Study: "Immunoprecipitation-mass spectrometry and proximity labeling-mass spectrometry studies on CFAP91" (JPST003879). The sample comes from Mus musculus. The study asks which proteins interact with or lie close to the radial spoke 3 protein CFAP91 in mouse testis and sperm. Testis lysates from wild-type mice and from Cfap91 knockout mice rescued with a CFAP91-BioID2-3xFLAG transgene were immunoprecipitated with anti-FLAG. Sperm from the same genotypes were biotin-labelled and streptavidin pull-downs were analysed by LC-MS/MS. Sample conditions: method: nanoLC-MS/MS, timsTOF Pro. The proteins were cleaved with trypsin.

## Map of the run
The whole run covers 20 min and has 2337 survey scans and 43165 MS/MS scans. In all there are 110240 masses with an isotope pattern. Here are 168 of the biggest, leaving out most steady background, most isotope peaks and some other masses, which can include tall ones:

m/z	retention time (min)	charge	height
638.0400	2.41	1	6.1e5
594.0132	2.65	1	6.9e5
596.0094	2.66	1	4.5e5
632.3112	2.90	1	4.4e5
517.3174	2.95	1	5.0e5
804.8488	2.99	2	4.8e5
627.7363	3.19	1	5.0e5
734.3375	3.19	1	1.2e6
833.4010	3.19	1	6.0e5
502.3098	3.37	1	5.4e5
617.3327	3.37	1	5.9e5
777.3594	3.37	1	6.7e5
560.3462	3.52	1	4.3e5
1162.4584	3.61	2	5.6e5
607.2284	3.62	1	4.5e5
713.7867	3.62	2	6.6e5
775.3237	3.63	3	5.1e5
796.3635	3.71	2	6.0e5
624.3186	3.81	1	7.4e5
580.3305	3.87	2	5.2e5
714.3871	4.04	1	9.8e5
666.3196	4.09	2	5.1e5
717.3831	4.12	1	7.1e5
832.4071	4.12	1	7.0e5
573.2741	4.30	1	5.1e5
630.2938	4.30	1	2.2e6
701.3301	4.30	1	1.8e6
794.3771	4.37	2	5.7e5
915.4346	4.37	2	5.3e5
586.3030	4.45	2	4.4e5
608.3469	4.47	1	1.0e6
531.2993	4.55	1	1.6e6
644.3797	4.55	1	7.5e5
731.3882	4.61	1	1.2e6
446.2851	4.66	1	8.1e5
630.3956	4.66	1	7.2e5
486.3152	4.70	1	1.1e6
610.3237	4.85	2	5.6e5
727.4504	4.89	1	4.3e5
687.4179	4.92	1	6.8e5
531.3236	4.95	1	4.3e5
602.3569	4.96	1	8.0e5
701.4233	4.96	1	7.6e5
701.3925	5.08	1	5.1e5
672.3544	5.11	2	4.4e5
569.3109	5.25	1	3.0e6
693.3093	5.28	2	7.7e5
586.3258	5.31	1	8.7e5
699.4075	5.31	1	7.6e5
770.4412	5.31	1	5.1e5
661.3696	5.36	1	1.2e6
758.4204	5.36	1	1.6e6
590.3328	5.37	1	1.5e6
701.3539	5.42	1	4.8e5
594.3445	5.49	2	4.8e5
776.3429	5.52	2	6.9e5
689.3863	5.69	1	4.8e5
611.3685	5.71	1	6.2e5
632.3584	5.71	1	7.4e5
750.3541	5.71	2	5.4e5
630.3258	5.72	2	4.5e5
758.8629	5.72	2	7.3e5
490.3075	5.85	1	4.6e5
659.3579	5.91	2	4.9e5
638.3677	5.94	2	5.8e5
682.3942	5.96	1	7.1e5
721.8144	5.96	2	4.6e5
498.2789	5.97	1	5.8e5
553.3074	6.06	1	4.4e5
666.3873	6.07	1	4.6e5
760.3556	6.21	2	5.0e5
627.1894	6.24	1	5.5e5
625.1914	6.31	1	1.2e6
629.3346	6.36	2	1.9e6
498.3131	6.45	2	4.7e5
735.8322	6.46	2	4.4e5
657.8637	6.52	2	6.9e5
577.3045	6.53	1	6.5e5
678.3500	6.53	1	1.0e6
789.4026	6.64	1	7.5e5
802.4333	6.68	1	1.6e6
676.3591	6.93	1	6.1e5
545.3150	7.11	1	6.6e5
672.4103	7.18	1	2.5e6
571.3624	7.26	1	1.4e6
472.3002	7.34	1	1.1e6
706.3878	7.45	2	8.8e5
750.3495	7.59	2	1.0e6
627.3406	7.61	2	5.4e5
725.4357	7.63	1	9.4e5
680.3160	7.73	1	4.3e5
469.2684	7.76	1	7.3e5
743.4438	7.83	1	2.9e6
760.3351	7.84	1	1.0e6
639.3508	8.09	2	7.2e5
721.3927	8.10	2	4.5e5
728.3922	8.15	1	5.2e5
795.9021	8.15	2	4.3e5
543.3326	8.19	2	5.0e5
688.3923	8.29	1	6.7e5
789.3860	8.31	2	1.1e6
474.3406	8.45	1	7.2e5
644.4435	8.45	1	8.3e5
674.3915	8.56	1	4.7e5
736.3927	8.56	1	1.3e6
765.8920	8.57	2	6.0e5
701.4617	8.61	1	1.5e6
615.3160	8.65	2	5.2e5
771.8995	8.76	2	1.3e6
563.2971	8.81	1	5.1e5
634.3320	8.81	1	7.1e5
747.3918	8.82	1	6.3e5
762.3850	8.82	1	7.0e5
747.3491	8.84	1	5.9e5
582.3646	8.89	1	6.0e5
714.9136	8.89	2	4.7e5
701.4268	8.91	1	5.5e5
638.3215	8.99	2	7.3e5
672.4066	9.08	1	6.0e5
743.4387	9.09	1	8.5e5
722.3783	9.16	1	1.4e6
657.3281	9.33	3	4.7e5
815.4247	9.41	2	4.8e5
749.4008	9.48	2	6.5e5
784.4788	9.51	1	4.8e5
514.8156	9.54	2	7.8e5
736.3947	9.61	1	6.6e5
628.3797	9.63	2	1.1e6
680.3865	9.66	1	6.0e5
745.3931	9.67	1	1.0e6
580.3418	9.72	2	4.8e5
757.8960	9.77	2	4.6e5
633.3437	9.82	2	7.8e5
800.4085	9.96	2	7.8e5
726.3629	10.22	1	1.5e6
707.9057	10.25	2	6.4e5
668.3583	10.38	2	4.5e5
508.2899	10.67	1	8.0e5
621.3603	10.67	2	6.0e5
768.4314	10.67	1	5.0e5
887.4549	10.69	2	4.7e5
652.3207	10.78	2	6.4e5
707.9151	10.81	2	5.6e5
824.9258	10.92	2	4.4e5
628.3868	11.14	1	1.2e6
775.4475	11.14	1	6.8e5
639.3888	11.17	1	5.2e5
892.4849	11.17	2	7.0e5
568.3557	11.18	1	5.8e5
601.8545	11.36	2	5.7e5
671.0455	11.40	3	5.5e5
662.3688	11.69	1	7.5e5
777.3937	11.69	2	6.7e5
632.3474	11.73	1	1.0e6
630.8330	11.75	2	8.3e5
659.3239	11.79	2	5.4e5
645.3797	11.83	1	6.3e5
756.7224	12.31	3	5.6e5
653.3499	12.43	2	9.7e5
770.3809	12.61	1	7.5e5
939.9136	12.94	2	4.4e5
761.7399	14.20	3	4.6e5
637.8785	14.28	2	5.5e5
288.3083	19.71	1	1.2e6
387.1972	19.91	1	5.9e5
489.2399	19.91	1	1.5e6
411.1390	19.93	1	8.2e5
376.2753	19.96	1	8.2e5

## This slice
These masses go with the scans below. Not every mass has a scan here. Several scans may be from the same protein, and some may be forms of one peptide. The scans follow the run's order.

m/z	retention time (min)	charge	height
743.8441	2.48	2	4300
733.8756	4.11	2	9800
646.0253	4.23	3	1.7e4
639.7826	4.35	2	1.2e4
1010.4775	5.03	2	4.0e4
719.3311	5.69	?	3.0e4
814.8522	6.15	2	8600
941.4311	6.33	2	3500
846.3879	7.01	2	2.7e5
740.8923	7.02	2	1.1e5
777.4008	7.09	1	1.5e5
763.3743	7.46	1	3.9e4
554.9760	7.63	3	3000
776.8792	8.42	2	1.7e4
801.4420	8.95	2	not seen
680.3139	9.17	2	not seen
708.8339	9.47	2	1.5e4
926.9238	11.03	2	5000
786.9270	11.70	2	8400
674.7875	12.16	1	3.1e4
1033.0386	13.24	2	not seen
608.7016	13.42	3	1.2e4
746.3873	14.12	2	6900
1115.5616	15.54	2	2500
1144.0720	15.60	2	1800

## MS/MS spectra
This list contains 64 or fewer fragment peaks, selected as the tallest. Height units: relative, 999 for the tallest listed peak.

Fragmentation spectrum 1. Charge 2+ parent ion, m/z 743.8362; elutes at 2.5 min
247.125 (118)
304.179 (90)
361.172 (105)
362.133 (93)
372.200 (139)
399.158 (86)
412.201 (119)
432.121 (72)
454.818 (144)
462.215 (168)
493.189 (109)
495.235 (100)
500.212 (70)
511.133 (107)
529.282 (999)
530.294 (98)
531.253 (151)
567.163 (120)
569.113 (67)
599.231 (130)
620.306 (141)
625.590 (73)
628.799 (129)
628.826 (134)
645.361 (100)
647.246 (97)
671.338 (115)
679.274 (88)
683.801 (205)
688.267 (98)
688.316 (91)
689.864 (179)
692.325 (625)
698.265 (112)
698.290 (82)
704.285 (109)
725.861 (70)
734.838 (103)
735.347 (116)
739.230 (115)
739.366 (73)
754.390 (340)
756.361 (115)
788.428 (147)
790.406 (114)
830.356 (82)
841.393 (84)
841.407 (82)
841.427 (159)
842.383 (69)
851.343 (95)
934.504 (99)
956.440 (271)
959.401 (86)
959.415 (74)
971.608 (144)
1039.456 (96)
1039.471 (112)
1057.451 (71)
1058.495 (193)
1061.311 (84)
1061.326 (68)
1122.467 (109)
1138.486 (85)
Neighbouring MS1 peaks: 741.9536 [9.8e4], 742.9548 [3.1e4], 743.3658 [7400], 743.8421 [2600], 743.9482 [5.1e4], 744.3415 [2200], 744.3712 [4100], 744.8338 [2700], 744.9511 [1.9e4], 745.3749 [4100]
Candidates, best first:
  ETAQTDSPQPQER (prob. 90%)
Source protein: Capping protein-inhibiting regulator of actin dynamics (Cracd, Q5PR69)
Interpreted peaks: 529.28 = y4+ | 754.39 = y6+ | 841.41 = y7+ | 956.44 = y8+ | 628.80 = y11++ | 830.36 = b8+ | 412.20 = y7-H2O++ | 1039.47 = y9-H2O+ | 734.84 = precursor-H2O++

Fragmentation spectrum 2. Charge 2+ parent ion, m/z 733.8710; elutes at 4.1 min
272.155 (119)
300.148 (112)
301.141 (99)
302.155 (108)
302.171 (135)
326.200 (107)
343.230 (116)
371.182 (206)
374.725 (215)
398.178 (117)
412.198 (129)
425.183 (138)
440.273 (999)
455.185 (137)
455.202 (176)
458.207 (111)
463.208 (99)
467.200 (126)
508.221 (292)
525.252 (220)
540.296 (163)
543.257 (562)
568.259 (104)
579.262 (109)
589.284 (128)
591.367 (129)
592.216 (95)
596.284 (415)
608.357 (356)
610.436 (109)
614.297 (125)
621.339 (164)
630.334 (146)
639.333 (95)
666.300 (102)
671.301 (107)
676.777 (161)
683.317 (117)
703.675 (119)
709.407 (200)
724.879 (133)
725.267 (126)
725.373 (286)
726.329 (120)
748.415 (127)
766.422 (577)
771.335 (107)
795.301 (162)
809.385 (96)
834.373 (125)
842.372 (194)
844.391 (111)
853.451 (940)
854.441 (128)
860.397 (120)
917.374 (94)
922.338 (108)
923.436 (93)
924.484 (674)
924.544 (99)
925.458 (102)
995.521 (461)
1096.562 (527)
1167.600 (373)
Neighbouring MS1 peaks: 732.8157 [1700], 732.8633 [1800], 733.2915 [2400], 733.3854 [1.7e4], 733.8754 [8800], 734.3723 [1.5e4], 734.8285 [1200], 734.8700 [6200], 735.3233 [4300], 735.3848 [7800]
Candidates, best first:
  GNQATAASGTPAPPAR (prob. 99%)
Source protein: Y-box-binding protein 2 (Ybx2, Q9Z2C8)
Interpreted peaks: 608.36 = y6+ | 709.41 = y7+ | 766.42 = y8+ | 853.45 = y9+ | 924.48 = y10+ | 995.52 = y11+ | 1096.56 = y12+ | 1167.60 = y13+ | 543.26 = b6+ | 614.30 = b7+ | 748.42 = y8-H2O+ | 639.33 = y14-H2O++ | 455.19 = b5-NH3+ | 596.28 = b7-H2O+ | 683.32 = b8-H2O+ | 842.37 = b10-NH3+ | 724.88 = precursor-H2O++

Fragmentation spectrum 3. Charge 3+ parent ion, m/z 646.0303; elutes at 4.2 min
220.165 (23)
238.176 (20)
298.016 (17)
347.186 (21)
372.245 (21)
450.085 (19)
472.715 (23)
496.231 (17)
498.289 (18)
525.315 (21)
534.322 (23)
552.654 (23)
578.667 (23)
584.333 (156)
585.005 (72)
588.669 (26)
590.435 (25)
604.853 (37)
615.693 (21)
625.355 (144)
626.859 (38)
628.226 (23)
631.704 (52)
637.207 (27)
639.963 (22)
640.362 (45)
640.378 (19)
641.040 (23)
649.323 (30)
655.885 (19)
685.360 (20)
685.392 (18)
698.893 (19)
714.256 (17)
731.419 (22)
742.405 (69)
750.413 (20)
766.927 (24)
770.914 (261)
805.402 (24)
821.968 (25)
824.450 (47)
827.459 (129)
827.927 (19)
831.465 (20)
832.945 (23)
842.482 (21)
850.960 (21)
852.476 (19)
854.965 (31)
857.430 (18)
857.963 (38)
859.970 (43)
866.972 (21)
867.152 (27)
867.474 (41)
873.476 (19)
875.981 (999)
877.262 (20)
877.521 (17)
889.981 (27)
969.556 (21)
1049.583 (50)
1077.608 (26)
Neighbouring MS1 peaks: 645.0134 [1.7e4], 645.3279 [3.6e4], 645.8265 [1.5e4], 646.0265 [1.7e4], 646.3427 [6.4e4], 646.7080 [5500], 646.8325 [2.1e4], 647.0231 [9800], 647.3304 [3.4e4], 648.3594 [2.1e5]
Candidates, best first:
  [Carbamidomethyl]-KPLGSSTAAPQRPIATQR (prob. 60%)
  K[Carbamidomethyl]PLGSSTAAPQRPIATQR (prob. 30%)
Source protein: Microtubule-associated protein RP/EB family member 1 (Mapre1, Q61166)
Interpreted peaks under the best match: 685.39 = y6+ | 969.56 = y8+ | 604.85 = y11++ | 698.89 = y13++ | 742.41 = y14++ | 770.91 = y15++ | 827.46 = y16++ | 875.98 = y17++ | 731.42 = b14++ | 766.93 = b15++ | 1049.58 = y9-NH3+ | 866.97 = y17-H2O++ | 867.47 = y17-NH3++ | 640.36 = precursor-NH3+++

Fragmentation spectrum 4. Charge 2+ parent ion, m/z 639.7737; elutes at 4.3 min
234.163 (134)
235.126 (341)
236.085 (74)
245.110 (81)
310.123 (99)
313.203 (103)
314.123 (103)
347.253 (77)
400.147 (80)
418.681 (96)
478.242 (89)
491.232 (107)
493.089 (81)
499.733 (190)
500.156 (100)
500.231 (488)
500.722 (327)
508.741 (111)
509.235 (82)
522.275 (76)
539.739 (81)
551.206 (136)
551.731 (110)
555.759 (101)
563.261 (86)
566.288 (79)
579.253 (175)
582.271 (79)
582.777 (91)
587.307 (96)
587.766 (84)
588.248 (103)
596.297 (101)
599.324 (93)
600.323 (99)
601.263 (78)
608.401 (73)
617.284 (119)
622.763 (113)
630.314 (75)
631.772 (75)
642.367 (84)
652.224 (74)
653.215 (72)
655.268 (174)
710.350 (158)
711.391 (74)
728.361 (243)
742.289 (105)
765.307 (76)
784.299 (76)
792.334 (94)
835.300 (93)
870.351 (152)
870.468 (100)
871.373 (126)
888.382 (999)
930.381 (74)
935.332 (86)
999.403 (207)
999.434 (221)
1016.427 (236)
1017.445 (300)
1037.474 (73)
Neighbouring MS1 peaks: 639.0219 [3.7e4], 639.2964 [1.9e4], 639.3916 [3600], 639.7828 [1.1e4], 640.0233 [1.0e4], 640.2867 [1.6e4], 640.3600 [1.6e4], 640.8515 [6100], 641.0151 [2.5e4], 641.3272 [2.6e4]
Candidates, best first:
  DFQC[Carbamidomethyl]EDHISK (prob. 99%)
Source protein: G kinase-anchoring protein 1 (Gkap1, Q9JMB0)
Interpreted peaks: 599.32 = y5+ | 728.36 = y6+ | 888.38 = y7+ | 1016.43 = y8+ | 582.27 = y9++ | 710.35 = y6-H2O+ | 871.37 = y7-NH3+ | 999.43 = y8-NH3+ | 499.73 = y8-H2O++ | 582.78 = y9++ M+1

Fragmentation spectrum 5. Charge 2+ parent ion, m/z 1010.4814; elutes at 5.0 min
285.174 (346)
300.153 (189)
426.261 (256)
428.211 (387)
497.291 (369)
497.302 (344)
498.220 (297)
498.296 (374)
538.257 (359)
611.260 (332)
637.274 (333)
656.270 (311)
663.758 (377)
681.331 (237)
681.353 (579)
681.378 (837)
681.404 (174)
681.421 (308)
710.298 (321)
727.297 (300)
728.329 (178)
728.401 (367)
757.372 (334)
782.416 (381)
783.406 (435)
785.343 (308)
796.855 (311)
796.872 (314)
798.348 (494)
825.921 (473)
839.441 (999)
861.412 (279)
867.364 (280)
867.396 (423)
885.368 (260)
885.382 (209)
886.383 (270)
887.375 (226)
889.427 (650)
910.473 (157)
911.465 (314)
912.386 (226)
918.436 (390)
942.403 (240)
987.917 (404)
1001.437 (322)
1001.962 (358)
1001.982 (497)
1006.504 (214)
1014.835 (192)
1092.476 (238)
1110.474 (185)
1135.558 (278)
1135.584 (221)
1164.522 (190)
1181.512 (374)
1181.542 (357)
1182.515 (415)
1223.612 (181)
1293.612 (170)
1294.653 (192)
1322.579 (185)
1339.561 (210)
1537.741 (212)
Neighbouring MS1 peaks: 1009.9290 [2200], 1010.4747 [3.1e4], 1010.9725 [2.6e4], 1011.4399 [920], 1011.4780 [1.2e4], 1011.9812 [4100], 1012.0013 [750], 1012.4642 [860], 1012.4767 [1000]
Candidates, best first:
  [Carbamidomethyl]-AGGGAGGGGGAASGPAAGTPSAPGPR (prob. 25%)
  something else (prob. 75%)
Source protein: a variant or close relative of Y-box-binding protein 2 (Ybx2, Q9Z2C8), if the peptide is right
Interpreted peaks: 497.29 = y5+ | 681.38 = y7+ | 782.42 = y8+ | 839.44 = y9+ | 910.47 = y10+ | 1135.58 = y13+ | 889.43 = y23++ | 656.27 = b10+ | 798.35 = b12+ | 885.38 = b13+ | 942.40 = b14+ | 1110.47 = b16+ | 1181.54 = b17+ | 867.36 = b13-H2O+ | 1092.48 = b16-H2O+ | 1001.96 = precursor-NH3++

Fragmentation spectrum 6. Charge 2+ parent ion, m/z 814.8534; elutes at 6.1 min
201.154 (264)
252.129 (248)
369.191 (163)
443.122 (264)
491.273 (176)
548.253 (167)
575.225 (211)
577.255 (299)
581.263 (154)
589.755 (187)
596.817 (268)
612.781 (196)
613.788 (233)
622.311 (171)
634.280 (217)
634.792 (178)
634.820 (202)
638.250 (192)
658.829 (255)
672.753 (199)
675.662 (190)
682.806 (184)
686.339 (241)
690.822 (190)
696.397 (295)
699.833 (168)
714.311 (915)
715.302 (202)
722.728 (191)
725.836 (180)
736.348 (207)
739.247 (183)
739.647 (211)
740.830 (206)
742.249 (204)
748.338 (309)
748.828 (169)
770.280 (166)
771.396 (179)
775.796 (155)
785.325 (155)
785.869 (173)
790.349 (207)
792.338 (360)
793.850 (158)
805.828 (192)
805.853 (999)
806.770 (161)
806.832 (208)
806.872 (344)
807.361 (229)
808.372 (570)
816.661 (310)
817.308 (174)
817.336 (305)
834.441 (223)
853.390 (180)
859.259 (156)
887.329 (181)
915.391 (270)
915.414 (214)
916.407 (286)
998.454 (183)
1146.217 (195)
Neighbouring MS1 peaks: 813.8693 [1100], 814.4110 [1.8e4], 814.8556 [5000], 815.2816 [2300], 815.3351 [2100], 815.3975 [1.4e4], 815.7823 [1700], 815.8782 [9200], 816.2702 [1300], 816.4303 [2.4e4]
Candidates, best first:
  [Carbamidomethyl]-HGSYENAVHSGALDD (prob. 25%)
  something else (prob. 75%)
Source protein: T-complex protein 1 subunit alpha (Tcp1, P11983), if the peptide is right
Interpreted peaks: 577.26 = y6+ | 714.31 = y7+ | 998.45 = y10+ | 915.39 = b8+ | 634.28 = b12++ | 690.82 = b13++ | 748.34 = b14++ | 589.76 = b11-H2O++ | 805.85 = precursor-H2O++

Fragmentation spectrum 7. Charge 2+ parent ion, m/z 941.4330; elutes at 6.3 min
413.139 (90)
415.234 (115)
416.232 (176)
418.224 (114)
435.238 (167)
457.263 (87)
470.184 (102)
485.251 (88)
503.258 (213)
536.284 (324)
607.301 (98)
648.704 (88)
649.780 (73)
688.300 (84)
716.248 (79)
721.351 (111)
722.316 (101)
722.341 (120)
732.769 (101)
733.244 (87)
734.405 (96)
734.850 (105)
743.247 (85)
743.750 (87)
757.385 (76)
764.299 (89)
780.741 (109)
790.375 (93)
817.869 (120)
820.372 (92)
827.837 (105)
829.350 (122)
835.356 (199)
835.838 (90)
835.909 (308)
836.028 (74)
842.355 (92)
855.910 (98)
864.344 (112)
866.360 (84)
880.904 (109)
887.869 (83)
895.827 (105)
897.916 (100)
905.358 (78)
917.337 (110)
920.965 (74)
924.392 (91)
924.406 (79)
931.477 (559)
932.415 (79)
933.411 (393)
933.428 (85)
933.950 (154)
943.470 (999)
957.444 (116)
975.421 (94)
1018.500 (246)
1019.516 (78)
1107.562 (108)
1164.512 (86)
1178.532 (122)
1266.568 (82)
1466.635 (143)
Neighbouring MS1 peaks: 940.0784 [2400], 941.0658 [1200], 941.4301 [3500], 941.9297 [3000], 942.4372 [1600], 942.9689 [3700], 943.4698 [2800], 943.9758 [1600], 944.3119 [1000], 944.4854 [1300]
Candidates, best first:
  SSGAISNSC[Carbamidomethyl]SPLNATSGSGK (prob. 90%)
Source protein: Spindle and centriole-associated protein 1 (Spice1, Q8C804)
Interpreted peaks: 607.30 = y7+ | 721.35 = y8+ | 931.48 = y10+ | 1018.50 = y11+ | 1178.53 = y12+ | 1466.64 = y15+ | 790.38 = y16++ | 897.92 = y19++ | 864.34 = b9+ | 932.42 = precursor-H2O++

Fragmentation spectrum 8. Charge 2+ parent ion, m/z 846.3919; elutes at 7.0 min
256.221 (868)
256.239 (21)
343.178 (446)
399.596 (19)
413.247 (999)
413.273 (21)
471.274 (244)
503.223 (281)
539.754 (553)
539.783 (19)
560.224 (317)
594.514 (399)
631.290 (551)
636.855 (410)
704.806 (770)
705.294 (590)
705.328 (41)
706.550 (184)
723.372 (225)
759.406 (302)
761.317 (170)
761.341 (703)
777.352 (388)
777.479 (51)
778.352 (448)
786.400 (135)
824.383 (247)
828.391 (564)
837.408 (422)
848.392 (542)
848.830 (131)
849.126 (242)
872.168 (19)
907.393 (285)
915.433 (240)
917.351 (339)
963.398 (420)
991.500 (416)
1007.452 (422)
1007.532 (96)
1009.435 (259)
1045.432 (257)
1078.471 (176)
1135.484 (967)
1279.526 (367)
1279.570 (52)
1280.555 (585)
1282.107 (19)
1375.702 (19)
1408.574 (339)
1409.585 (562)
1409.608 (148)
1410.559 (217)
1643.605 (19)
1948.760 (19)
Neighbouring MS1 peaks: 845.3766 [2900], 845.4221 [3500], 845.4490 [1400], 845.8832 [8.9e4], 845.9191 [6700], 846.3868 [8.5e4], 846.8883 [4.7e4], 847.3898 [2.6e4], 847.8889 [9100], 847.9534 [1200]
Candidates, best first:
  [Carbamidomethyl]-ILEGSGATEFHC[Carbamidomethyl]SAR (prob. 85%)
  something else (prob. 15%)
Source protein: Copper homeostasis protein cutC homolog (Cutc, Q9D8X1)
Interpreted peaks: 777.35 = y6+ | 1007.45 = y8+ | 1078.47 = y9+ | 1135.48 = y10+ | 1279.57 = y12+ | 1408.57 = y13+ | 704.81 = y13++ | 761.34 = y14++ | 413.25 = b3+ | 786.40 = b8+ | 915.43 = b9+ | 1409.59 = y13+ M+1

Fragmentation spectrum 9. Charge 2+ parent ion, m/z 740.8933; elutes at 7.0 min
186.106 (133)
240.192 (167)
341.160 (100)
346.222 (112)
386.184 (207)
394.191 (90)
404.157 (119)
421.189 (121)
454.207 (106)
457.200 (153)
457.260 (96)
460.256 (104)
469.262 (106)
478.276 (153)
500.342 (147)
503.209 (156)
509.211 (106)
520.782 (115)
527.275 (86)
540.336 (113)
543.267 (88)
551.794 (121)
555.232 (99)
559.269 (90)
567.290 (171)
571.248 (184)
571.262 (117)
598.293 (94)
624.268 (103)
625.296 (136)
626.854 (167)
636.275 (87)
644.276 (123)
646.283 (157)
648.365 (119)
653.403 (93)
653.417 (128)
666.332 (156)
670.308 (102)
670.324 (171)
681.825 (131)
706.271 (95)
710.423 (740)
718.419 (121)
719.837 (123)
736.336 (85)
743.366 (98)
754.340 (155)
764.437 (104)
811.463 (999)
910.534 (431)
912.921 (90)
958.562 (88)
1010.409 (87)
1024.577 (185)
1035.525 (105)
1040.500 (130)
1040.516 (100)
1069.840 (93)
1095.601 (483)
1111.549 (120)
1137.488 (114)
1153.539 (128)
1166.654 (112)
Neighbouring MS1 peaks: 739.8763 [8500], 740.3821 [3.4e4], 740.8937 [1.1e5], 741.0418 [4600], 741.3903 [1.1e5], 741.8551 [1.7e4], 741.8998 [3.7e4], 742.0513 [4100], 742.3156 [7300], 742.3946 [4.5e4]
Candidates, best first:
  [Carbamidomethyl]-GAEAANVTGPGGVPVK (prob. 30%)
  GAE[Carbamidomethyl]AANVTGPGGVPVK (prob. 5%)
  something else (prob. 65%)
Source protein: a variant or close relative of Y-box-binding protein 2 (Ybx2, Q9Z2C8), if the peptide is right
Interpreted peaks under the best match: 653.40 = y7+ | 710.42 = y8+ | 811.46 = y9+ | 910.53 = y10+ | 1024.58 = y11+ | 1095.60 = y12+ | 1166.65 = y13+ | 457.20 = b5+ | 571.25 = b6+ | 670.31 = b7+ | 754.34 = b8-NH3+

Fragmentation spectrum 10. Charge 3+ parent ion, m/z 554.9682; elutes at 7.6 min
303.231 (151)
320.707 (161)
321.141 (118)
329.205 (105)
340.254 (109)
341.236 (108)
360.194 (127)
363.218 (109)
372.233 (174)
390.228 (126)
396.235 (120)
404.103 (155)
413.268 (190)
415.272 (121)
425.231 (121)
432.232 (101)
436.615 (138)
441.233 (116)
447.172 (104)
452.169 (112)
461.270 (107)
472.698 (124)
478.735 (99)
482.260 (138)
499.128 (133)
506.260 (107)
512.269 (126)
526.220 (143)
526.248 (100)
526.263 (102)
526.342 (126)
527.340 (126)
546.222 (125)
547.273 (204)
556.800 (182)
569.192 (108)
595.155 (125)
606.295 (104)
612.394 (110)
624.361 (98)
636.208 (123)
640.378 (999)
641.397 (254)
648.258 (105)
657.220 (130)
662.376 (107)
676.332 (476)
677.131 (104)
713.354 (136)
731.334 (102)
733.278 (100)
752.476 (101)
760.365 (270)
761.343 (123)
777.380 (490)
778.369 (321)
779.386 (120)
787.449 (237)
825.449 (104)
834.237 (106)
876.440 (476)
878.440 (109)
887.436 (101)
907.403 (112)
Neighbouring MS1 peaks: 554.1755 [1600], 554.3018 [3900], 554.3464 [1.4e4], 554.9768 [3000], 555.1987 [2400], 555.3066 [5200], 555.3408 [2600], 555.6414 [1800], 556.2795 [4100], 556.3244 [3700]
Candidates, best first: no reliable match

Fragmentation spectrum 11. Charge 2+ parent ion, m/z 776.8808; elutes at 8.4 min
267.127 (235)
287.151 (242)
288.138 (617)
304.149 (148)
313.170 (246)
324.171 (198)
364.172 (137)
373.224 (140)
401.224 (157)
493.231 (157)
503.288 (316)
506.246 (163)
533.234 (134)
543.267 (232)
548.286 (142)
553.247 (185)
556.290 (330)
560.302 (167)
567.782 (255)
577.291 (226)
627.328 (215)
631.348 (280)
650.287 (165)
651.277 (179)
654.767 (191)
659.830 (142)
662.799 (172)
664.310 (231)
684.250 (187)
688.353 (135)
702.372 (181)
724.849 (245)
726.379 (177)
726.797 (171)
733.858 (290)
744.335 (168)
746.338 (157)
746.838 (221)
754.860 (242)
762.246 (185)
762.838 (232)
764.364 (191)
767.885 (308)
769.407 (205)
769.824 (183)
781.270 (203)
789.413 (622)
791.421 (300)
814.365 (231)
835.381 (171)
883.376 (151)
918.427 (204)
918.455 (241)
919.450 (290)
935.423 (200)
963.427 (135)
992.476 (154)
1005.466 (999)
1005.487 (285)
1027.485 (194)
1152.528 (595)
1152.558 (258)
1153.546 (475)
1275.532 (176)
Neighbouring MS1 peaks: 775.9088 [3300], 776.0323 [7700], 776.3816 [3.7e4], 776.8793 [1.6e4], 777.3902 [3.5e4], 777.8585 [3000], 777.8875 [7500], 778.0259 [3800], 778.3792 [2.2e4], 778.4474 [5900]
Candidates, best first:
  SEALFSESAQEQVK (prob. 99%)
Source protein: Probable helicase senataxin (Setx, A2AKX3)
Interpreted peaks: 503.29 = y4+ | 631.35 = y5+ | 702.37 = y6+ | 789.41 = y7+ | 918.46 = y8+ | 1005.49 = y9+ | 1152.56 = y10+ | 567.78 = y10-H2O++ | 724.85 = y13-NH3++ | 746.34 = b7-H2O+

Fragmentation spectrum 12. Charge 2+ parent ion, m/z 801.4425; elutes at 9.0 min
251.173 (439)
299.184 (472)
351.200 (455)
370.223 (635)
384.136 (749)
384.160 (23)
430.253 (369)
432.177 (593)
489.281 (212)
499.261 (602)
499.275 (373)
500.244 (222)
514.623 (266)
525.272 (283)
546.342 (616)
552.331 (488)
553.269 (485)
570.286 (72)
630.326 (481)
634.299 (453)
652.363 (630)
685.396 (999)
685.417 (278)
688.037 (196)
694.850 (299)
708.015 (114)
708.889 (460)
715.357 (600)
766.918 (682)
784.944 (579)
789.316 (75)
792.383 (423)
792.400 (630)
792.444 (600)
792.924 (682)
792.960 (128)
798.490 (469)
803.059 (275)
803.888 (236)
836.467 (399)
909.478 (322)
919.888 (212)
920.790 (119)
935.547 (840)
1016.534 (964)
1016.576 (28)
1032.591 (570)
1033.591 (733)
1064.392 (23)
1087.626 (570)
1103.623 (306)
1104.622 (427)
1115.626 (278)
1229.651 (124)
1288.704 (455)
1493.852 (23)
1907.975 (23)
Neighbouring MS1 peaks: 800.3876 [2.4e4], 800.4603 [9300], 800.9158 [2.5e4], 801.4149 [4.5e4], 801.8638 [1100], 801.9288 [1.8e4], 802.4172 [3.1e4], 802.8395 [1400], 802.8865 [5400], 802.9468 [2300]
Candidates, best first:
  [Carbamidomethyl]-LQAEAPHIVVGTPGR (prob. 40%)
  something else (prob. 60%)
Source protein: Eukaryotic initiation factor 4A-II (Eif4a2, P10630), if the peptide is right
Interpreted peaks: 685.40 = y7+ | 798.49 = y8+ | 935.55 = y9+ | 1032.59 = y10+ | 1103.62 = y11+ | 552.33 = y11++ | 652.36 = y13++ | 499.26 = b4+ | 570.29 = b5+ | 1016.53 = b9+ | 1115.63 = b10+ | 553.27 = b5-NH3+ | 1087.63 = a10+ | 792.44 = precursor-H2O++ | 792.92 = precursor-NH3++ | 546.34 = int PHIVV | 1033.59 = y10+ M+1

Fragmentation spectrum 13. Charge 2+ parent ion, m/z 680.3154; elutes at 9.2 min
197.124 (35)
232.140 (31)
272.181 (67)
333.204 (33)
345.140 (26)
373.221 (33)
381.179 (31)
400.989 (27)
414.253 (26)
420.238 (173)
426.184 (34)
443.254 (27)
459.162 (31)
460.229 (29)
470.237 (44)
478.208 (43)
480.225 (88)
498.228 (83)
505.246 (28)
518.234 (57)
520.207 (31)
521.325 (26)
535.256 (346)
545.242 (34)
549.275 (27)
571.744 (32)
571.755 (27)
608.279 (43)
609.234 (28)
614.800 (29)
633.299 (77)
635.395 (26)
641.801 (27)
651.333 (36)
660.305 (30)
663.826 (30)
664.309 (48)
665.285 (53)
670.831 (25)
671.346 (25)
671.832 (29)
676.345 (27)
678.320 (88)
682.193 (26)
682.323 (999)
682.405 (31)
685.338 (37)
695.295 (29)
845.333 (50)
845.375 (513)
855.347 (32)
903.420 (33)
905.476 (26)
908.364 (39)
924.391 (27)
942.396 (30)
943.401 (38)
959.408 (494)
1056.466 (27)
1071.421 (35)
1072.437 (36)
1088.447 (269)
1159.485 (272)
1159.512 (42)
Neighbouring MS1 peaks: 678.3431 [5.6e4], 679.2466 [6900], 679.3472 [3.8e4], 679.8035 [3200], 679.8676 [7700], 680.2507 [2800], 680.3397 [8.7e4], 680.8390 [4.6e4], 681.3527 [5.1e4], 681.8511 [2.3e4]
Candidates, best first:
  SLAENYFDSTGR (prob. 99%)
Source protein: Glutathione S-transferase LANCL1 (Lancl1, O89112)
Interpreted peaks: 232.14 = y2+ | 535.26 = y5+ | 682.32 = y6+ | 845.38 = y7+ | 959.41 = y8+ | 1088.45 = y9+ | 1159.51 = y10+ | 678.32 = b6+ | 664.31 = y6-H2O+ | 665.29 = y6-NH3+ | 942.40 = y8-NH3+ | 1071.42 = y9-NH3+ | 571.74 = y10-NH3++ | 498.23 = b5-NH3+ | 660.31 = b6-H2O+

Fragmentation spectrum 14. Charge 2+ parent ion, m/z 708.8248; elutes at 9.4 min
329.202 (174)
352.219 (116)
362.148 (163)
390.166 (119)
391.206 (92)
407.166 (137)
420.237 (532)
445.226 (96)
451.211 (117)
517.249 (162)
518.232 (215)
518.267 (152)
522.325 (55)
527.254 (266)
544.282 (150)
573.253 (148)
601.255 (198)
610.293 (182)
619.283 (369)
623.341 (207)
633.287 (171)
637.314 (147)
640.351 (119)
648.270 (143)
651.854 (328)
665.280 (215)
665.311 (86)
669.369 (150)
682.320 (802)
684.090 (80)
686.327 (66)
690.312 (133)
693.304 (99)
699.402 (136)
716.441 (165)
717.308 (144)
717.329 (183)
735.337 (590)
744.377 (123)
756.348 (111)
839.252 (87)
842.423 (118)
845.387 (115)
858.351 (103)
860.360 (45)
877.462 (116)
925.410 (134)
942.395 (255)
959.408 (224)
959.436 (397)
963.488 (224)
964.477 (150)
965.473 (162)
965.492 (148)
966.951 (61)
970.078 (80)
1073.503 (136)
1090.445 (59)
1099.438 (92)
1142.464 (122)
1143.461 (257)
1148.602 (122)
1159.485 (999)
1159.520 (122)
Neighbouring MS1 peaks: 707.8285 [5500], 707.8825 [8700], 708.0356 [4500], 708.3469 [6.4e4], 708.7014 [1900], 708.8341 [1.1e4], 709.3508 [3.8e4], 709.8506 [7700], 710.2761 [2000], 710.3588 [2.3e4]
Candidates, best first:
  [Carbamidomethyl]-SLAENYFDSTGR (prob. 35%)
  SLAE[Carbamidomethyl]NYFDSTGR (prob. 5%)
  something else (prob. 60%)
Source protein: Glutathione S-transferase LANCL1 (Lancl1, O89112), if the peptide is right
Interpreted peaks under the best match: 682.32 = y6+ | 845.39 = y7+ | 959.41 = y8+ | 1159.49 = y10+ | 735.34 = b6+ | 517.25 = y5-H2O+ | 518.23 = y5-NH3+ | 665.28 = y6-NH3+ | 942.40 = y8-NH3+ | 1142.46 = y10-NH3+ | 717.33 = b6-H2O+

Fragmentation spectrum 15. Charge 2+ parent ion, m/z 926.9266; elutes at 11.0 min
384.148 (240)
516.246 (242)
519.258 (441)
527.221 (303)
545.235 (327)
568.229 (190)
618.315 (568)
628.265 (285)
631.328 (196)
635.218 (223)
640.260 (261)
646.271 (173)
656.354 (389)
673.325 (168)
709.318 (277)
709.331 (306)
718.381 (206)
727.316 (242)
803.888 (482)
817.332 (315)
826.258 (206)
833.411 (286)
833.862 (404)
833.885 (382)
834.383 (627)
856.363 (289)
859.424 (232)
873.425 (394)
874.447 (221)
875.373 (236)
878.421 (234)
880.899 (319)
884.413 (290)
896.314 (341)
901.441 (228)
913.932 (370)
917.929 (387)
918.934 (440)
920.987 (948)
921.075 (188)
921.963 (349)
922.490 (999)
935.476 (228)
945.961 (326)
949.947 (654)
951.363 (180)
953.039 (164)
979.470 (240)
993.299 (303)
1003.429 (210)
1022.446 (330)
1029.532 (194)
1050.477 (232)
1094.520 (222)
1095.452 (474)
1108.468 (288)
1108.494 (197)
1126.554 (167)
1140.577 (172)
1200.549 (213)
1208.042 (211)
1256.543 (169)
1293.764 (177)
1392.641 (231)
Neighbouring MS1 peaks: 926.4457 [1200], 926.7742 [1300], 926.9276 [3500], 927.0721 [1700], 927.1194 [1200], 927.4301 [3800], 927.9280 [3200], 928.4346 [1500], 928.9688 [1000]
Candidates, best first:
  SVGDGETVEFDVVEGE[Carbamidomethyl]K (prob. 20%)
  SVGDGETVEFDVVE[Carbamidomethyl]GEK (prob. 20%)
  something else (prob. 60%)
Source protein: Y-box-binding protein 2 (Ybx2, Q9Z2C8) (or a close relative), if the peptide is right
Interpreted peaks under the best match: 618.32 = y5+ | 979.47 = y8+ | 1108.49 = y9+ | 833.89 = y15++ | 646.27 = b7+ | 527.22 = b6-H2O+ | 628.27 = b7-H2O+ | 727.32 = b8-H2O+ | 856.36 = b9-H2O+ | 1003.43 = b10-H2O+ | 917.93 = precursor-H2O++ | 834.38 = y15++ M+1

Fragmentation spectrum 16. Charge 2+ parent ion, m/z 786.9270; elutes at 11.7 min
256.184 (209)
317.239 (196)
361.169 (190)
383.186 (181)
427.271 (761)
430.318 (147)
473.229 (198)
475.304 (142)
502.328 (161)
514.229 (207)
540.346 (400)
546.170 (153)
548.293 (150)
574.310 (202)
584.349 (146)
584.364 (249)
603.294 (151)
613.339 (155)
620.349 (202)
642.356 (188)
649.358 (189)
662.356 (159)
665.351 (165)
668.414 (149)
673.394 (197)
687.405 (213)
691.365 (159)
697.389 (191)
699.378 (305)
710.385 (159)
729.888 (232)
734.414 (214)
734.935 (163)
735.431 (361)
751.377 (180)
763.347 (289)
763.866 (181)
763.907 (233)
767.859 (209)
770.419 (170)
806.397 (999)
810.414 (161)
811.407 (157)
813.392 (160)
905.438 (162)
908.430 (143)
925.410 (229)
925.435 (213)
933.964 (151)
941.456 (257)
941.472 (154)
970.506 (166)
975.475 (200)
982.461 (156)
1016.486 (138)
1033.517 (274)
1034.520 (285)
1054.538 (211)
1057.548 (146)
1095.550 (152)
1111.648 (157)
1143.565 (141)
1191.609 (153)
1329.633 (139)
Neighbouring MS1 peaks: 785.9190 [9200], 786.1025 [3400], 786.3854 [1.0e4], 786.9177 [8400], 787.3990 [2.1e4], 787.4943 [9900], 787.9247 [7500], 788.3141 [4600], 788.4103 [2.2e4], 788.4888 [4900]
Candidates, best first:
  AEILLQVDESQSIK (prob. 60%)
  something else (prob. 40%)
Source protein: G kinase-anchoring protein 1 (Gkap1, Q9JMB0), if the peptide is right
Interpreted peaks: 691.37 = y6+ | 806.40 = y7+ | 1033.52 = y9+ | 540.35 = b5+ | 1016.49 = y9-NH3+ | 1034.52 = y9+ M+1

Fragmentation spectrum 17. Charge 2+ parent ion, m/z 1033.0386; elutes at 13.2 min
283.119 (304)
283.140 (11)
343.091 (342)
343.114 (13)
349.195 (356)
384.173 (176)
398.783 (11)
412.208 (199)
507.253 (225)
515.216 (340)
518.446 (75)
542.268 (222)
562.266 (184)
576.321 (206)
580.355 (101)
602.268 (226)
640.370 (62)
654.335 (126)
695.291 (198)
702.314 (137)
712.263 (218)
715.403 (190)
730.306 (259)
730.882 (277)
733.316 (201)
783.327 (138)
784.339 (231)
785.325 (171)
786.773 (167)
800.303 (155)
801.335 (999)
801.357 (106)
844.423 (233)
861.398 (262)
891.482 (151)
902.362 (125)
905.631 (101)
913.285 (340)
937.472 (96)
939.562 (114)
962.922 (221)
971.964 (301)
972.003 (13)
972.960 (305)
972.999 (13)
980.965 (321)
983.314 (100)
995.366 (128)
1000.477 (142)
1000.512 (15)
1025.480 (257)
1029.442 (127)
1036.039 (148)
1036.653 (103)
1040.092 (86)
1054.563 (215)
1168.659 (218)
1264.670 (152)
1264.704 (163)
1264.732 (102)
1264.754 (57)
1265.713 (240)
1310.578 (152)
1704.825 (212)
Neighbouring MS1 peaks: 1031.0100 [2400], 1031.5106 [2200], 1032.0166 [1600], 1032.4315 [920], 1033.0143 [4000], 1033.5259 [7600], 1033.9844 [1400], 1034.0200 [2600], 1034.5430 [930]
Candidates, best first:
  AAEN[Deamidated]GAQSAPLPLEGVDISPK (prob. 30%)
  something else (prob. 70%)
Source protein: Peptidyl-prolyl cis-trans isomerase FKBP4 (Fkbp4, P30416), if the peptide is right
Interpreted peaks: 715.40 = y7+ | 1054.56 = y10+ | 1264.70 = y12+ | 515.22 = b6+ | 730.31 = b8+ | 801.34 = b9+ | 640.37 = y6-H2O+ | 783.33 = b9-H2O+ | 1265.71 = y12+ M+1

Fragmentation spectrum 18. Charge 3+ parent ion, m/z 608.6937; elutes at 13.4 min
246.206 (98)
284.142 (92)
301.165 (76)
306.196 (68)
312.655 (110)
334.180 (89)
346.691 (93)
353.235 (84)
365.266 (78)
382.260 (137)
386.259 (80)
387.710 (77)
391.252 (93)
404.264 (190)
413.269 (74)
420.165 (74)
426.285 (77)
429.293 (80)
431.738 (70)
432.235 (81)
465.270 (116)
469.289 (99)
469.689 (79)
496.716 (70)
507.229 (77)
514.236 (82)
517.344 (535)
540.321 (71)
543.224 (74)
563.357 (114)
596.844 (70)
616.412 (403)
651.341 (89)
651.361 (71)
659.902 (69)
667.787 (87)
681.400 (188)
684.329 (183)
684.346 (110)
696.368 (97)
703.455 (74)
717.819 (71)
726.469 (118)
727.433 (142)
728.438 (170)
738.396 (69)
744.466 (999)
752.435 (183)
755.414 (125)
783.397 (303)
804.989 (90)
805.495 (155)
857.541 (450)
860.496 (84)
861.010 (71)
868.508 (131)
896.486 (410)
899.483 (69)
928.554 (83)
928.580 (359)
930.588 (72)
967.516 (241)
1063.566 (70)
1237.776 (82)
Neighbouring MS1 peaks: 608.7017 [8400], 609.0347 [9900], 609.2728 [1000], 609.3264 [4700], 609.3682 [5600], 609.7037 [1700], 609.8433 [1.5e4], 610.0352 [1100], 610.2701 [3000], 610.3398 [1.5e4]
Candidates, best first:
  [Carbamidomethyl]-SQADKPVLAIQVLGTVK (prob. 55%)
  SQAD[Carbamidomethyl]KPVLAIQVLGTVK (prob. 10%)
  SQADK[Carbamidomethyl]PVLAIQVLGTVK (prob. 5%)
  something else (prob. 30%)
Source protein: Y-box-binding protein 2 (Ybx2, Q9Z2C8), if the peptide is right
Interpreted peaks under the best match: 517.34 = y5+ | 616.41 = y6+ | 744.47 = y7+ | 857.54 = y8+ | 928.58 = y9+ | 1237.78 = y12+ | 684.33 = b6+ | 783.40 = b7+ | 896.49 = b8+ | 967.52 = b9+ | 727.43 = y7-NH3+ | 1063.57 = b10-NH3+

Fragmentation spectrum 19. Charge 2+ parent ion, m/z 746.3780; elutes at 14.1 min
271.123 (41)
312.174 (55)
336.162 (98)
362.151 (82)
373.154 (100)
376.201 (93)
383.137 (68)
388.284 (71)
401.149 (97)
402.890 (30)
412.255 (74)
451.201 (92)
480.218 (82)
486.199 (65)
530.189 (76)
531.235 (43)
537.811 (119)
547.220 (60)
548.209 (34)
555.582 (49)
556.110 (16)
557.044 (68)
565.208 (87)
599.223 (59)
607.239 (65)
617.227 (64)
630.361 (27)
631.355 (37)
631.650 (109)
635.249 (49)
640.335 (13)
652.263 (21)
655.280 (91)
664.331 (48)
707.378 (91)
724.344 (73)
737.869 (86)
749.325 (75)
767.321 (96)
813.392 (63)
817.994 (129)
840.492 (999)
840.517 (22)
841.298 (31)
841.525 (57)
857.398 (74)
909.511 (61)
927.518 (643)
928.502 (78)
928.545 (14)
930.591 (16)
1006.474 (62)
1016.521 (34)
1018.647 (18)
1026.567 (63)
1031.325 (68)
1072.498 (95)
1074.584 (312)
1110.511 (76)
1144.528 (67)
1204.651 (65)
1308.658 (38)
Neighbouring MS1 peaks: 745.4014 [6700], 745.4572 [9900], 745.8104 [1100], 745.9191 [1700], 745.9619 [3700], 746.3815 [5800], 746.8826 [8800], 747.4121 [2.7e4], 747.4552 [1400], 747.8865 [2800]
Candidates, best first:
  SNSEFSPLQDVLR (prob. 90%)
Source protein: Spindle and centriole-associated protein 1 (Spice1, Q8C804)
Interpreted peaks: 630.36 = y5+ | 840.49 = y7+ | 927.52 = y8+ | 1074.58 = y9+ | 537.81 = y9++ | 652.26 = b6+ | 749.33 = b7+ | 909.51 = y8-H2O+ | 547.22 = b5-H2O+ | 548.21 = b5-NH3+ | 737.87 = precursor-NH3++

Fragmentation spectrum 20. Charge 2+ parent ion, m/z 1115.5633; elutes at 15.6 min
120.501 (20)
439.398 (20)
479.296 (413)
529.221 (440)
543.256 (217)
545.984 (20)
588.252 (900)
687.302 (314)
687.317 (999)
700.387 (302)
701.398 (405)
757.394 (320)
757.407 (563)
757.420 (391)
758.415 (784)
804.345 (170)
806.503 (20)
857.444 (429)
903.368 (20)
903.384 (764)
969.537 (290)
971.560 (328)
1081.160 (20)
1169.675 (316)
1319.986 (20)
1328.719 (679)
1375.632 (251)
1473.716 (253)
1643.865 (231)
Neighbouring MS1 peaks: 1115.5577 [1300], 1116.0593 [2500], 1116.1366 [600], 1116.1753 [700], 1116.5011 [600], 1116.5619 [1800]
Candidates, best first:
  GGC[Carbamidomethyl]EAIVDTGTSLLVGPVEEVK (prob. 90%)
Source protein: Cathepsin D (Ctsd, P18242)
Interpreted peaks: 700.39 = y6+ | 757.41 = y7+ | 1169.68 = y11+ | 588.25 = b6+ | 687.32 = b7+ | 903.38 = b9+ | 1473.72 = b15+

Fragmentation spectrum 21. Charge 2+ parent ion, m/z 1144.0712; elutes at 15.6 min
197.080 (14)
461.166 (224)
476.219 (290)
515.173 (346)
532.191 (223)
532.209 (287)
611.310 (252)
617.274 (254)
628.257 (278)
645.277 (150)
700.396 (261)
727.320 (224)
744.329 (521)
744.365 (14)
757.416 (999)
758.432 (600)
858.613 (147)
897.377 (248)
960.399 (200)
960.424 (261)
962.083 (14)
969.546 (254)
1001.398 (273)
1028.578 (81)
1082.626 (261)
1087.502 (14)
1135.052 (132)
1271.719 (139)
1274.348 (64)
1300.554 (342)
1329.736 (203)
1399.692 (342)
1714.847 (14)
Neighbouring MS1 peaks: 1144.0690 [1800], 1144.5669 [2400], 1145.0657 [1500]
Candidates, best first:
  [Carbamidomethyl]-GGC[Carbamidomethyl]EAIVDTGTSLLVGPVEEVK (prob. 35%)
  something else (prob. 65%)
Source protein: Cathepsin D (Ctsd, P18242), if the peptide is right
Interpreted peaks: 700.40 = y6+ | 757.42 = y7+ | 969.55 = y9+ | 1082.63 = y10+ | 532.19 = b5+ | 645.28 = b6+ | 744.33 = b7+ | 960.40 = b9+ | 617.27 = a6+ | 1135.05 = precursor-H2O++

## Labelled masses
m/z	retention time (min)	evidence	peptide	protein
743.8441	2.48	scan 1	ETAQTDSPQPQER	Cracd
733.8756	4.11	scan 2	GNQATAASGTPAPPAR	Ybx2
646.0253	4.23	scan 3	[Carbamidomethyl]-KPLGSSTAAPQRPIATQR (site uncertain)	Mapre1
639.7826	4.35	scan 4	DFQC[Carbamidomethyl]EDHISK	Gkap1
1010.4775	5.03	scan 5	[Carbamidomethyl]-AGGGAGGGGGAASGPAAGTPSAPGPR (only a guess)	a variant or close relative of Ybx2, if the peptide is right
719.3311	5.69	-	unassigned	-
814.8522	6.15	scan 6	[Carbamidomethyl]-HGSYENAVHSGALDD (only a guess)	Tcp1, if the peptide is right
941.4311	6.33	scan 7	SSGAISNSC[Carbamidomethyl]SPLNATSGSGK	Spice1
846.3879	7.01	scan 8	[Carbamidomethyl]-ILEGSGATEFHC[Carbamidomethyl]SAR	Cutc
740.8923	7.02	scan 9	[Carbamidomethyl]-GAEAANVTGPGGVPVK (only a guess)	a variant or close relative of Ybx2, if the peptide is right
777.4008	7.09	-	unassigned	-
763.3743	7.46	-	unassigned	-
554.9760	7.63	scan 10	unassigned	-
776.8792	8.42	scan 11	SEALFSESAQEQVK	Setx
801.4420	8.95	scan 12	[Carbamidomethyl]-LQAEAPHIVVGTPGR (only a guess)	Eif4a2, if the peptide is right
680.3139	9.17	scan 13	SLAENYFDSTGR	Lancl1
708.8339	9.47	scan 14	[Carbamidomethyl]-SLAENYFDSTGR (only a guess)	Lancl1, if the peptide is right
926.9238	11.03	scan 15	SVGDGETVEFDVVEGE[Carbamidomethyl]K (only a guess)	Ybx2 (or a close relative), if the peptide is right
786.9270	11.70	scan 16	AEILLQVDESQSIK (uncertain)	Gkap1, if the peptide is right
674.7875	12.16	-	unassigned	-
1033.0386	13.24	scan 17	AAEN[Deamidated]GAQSAPLPLEGVDISPK (only a guess)	Fkbp4, if the peptide is right
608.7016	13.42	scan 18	[Carbamidomethyl]-SQADKPVLAIQVLGTVK (uncertain)	Ybx2, if the peptide is right
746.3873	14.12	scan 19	SNSEFSPLQDVLR	Spice1
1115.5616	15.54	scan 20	GGC[Carbamidomethyl]EAIVDTGTSLLVGPVEEVK	Ctsd
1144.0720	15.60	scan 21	[Carbamidomethyl]-GGC[Carbamidomethyl]EAIVDTGTSLLVGPVEEVK (only a guess)	Ctsd, if the peptide is right

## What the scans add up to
- Scans 7 and 19: 2 peptides of Spindle and centriole-associated protein 1 (Spice1, Q8C804). These scans cover residues 547-559 and 815-834 of its 860 residues.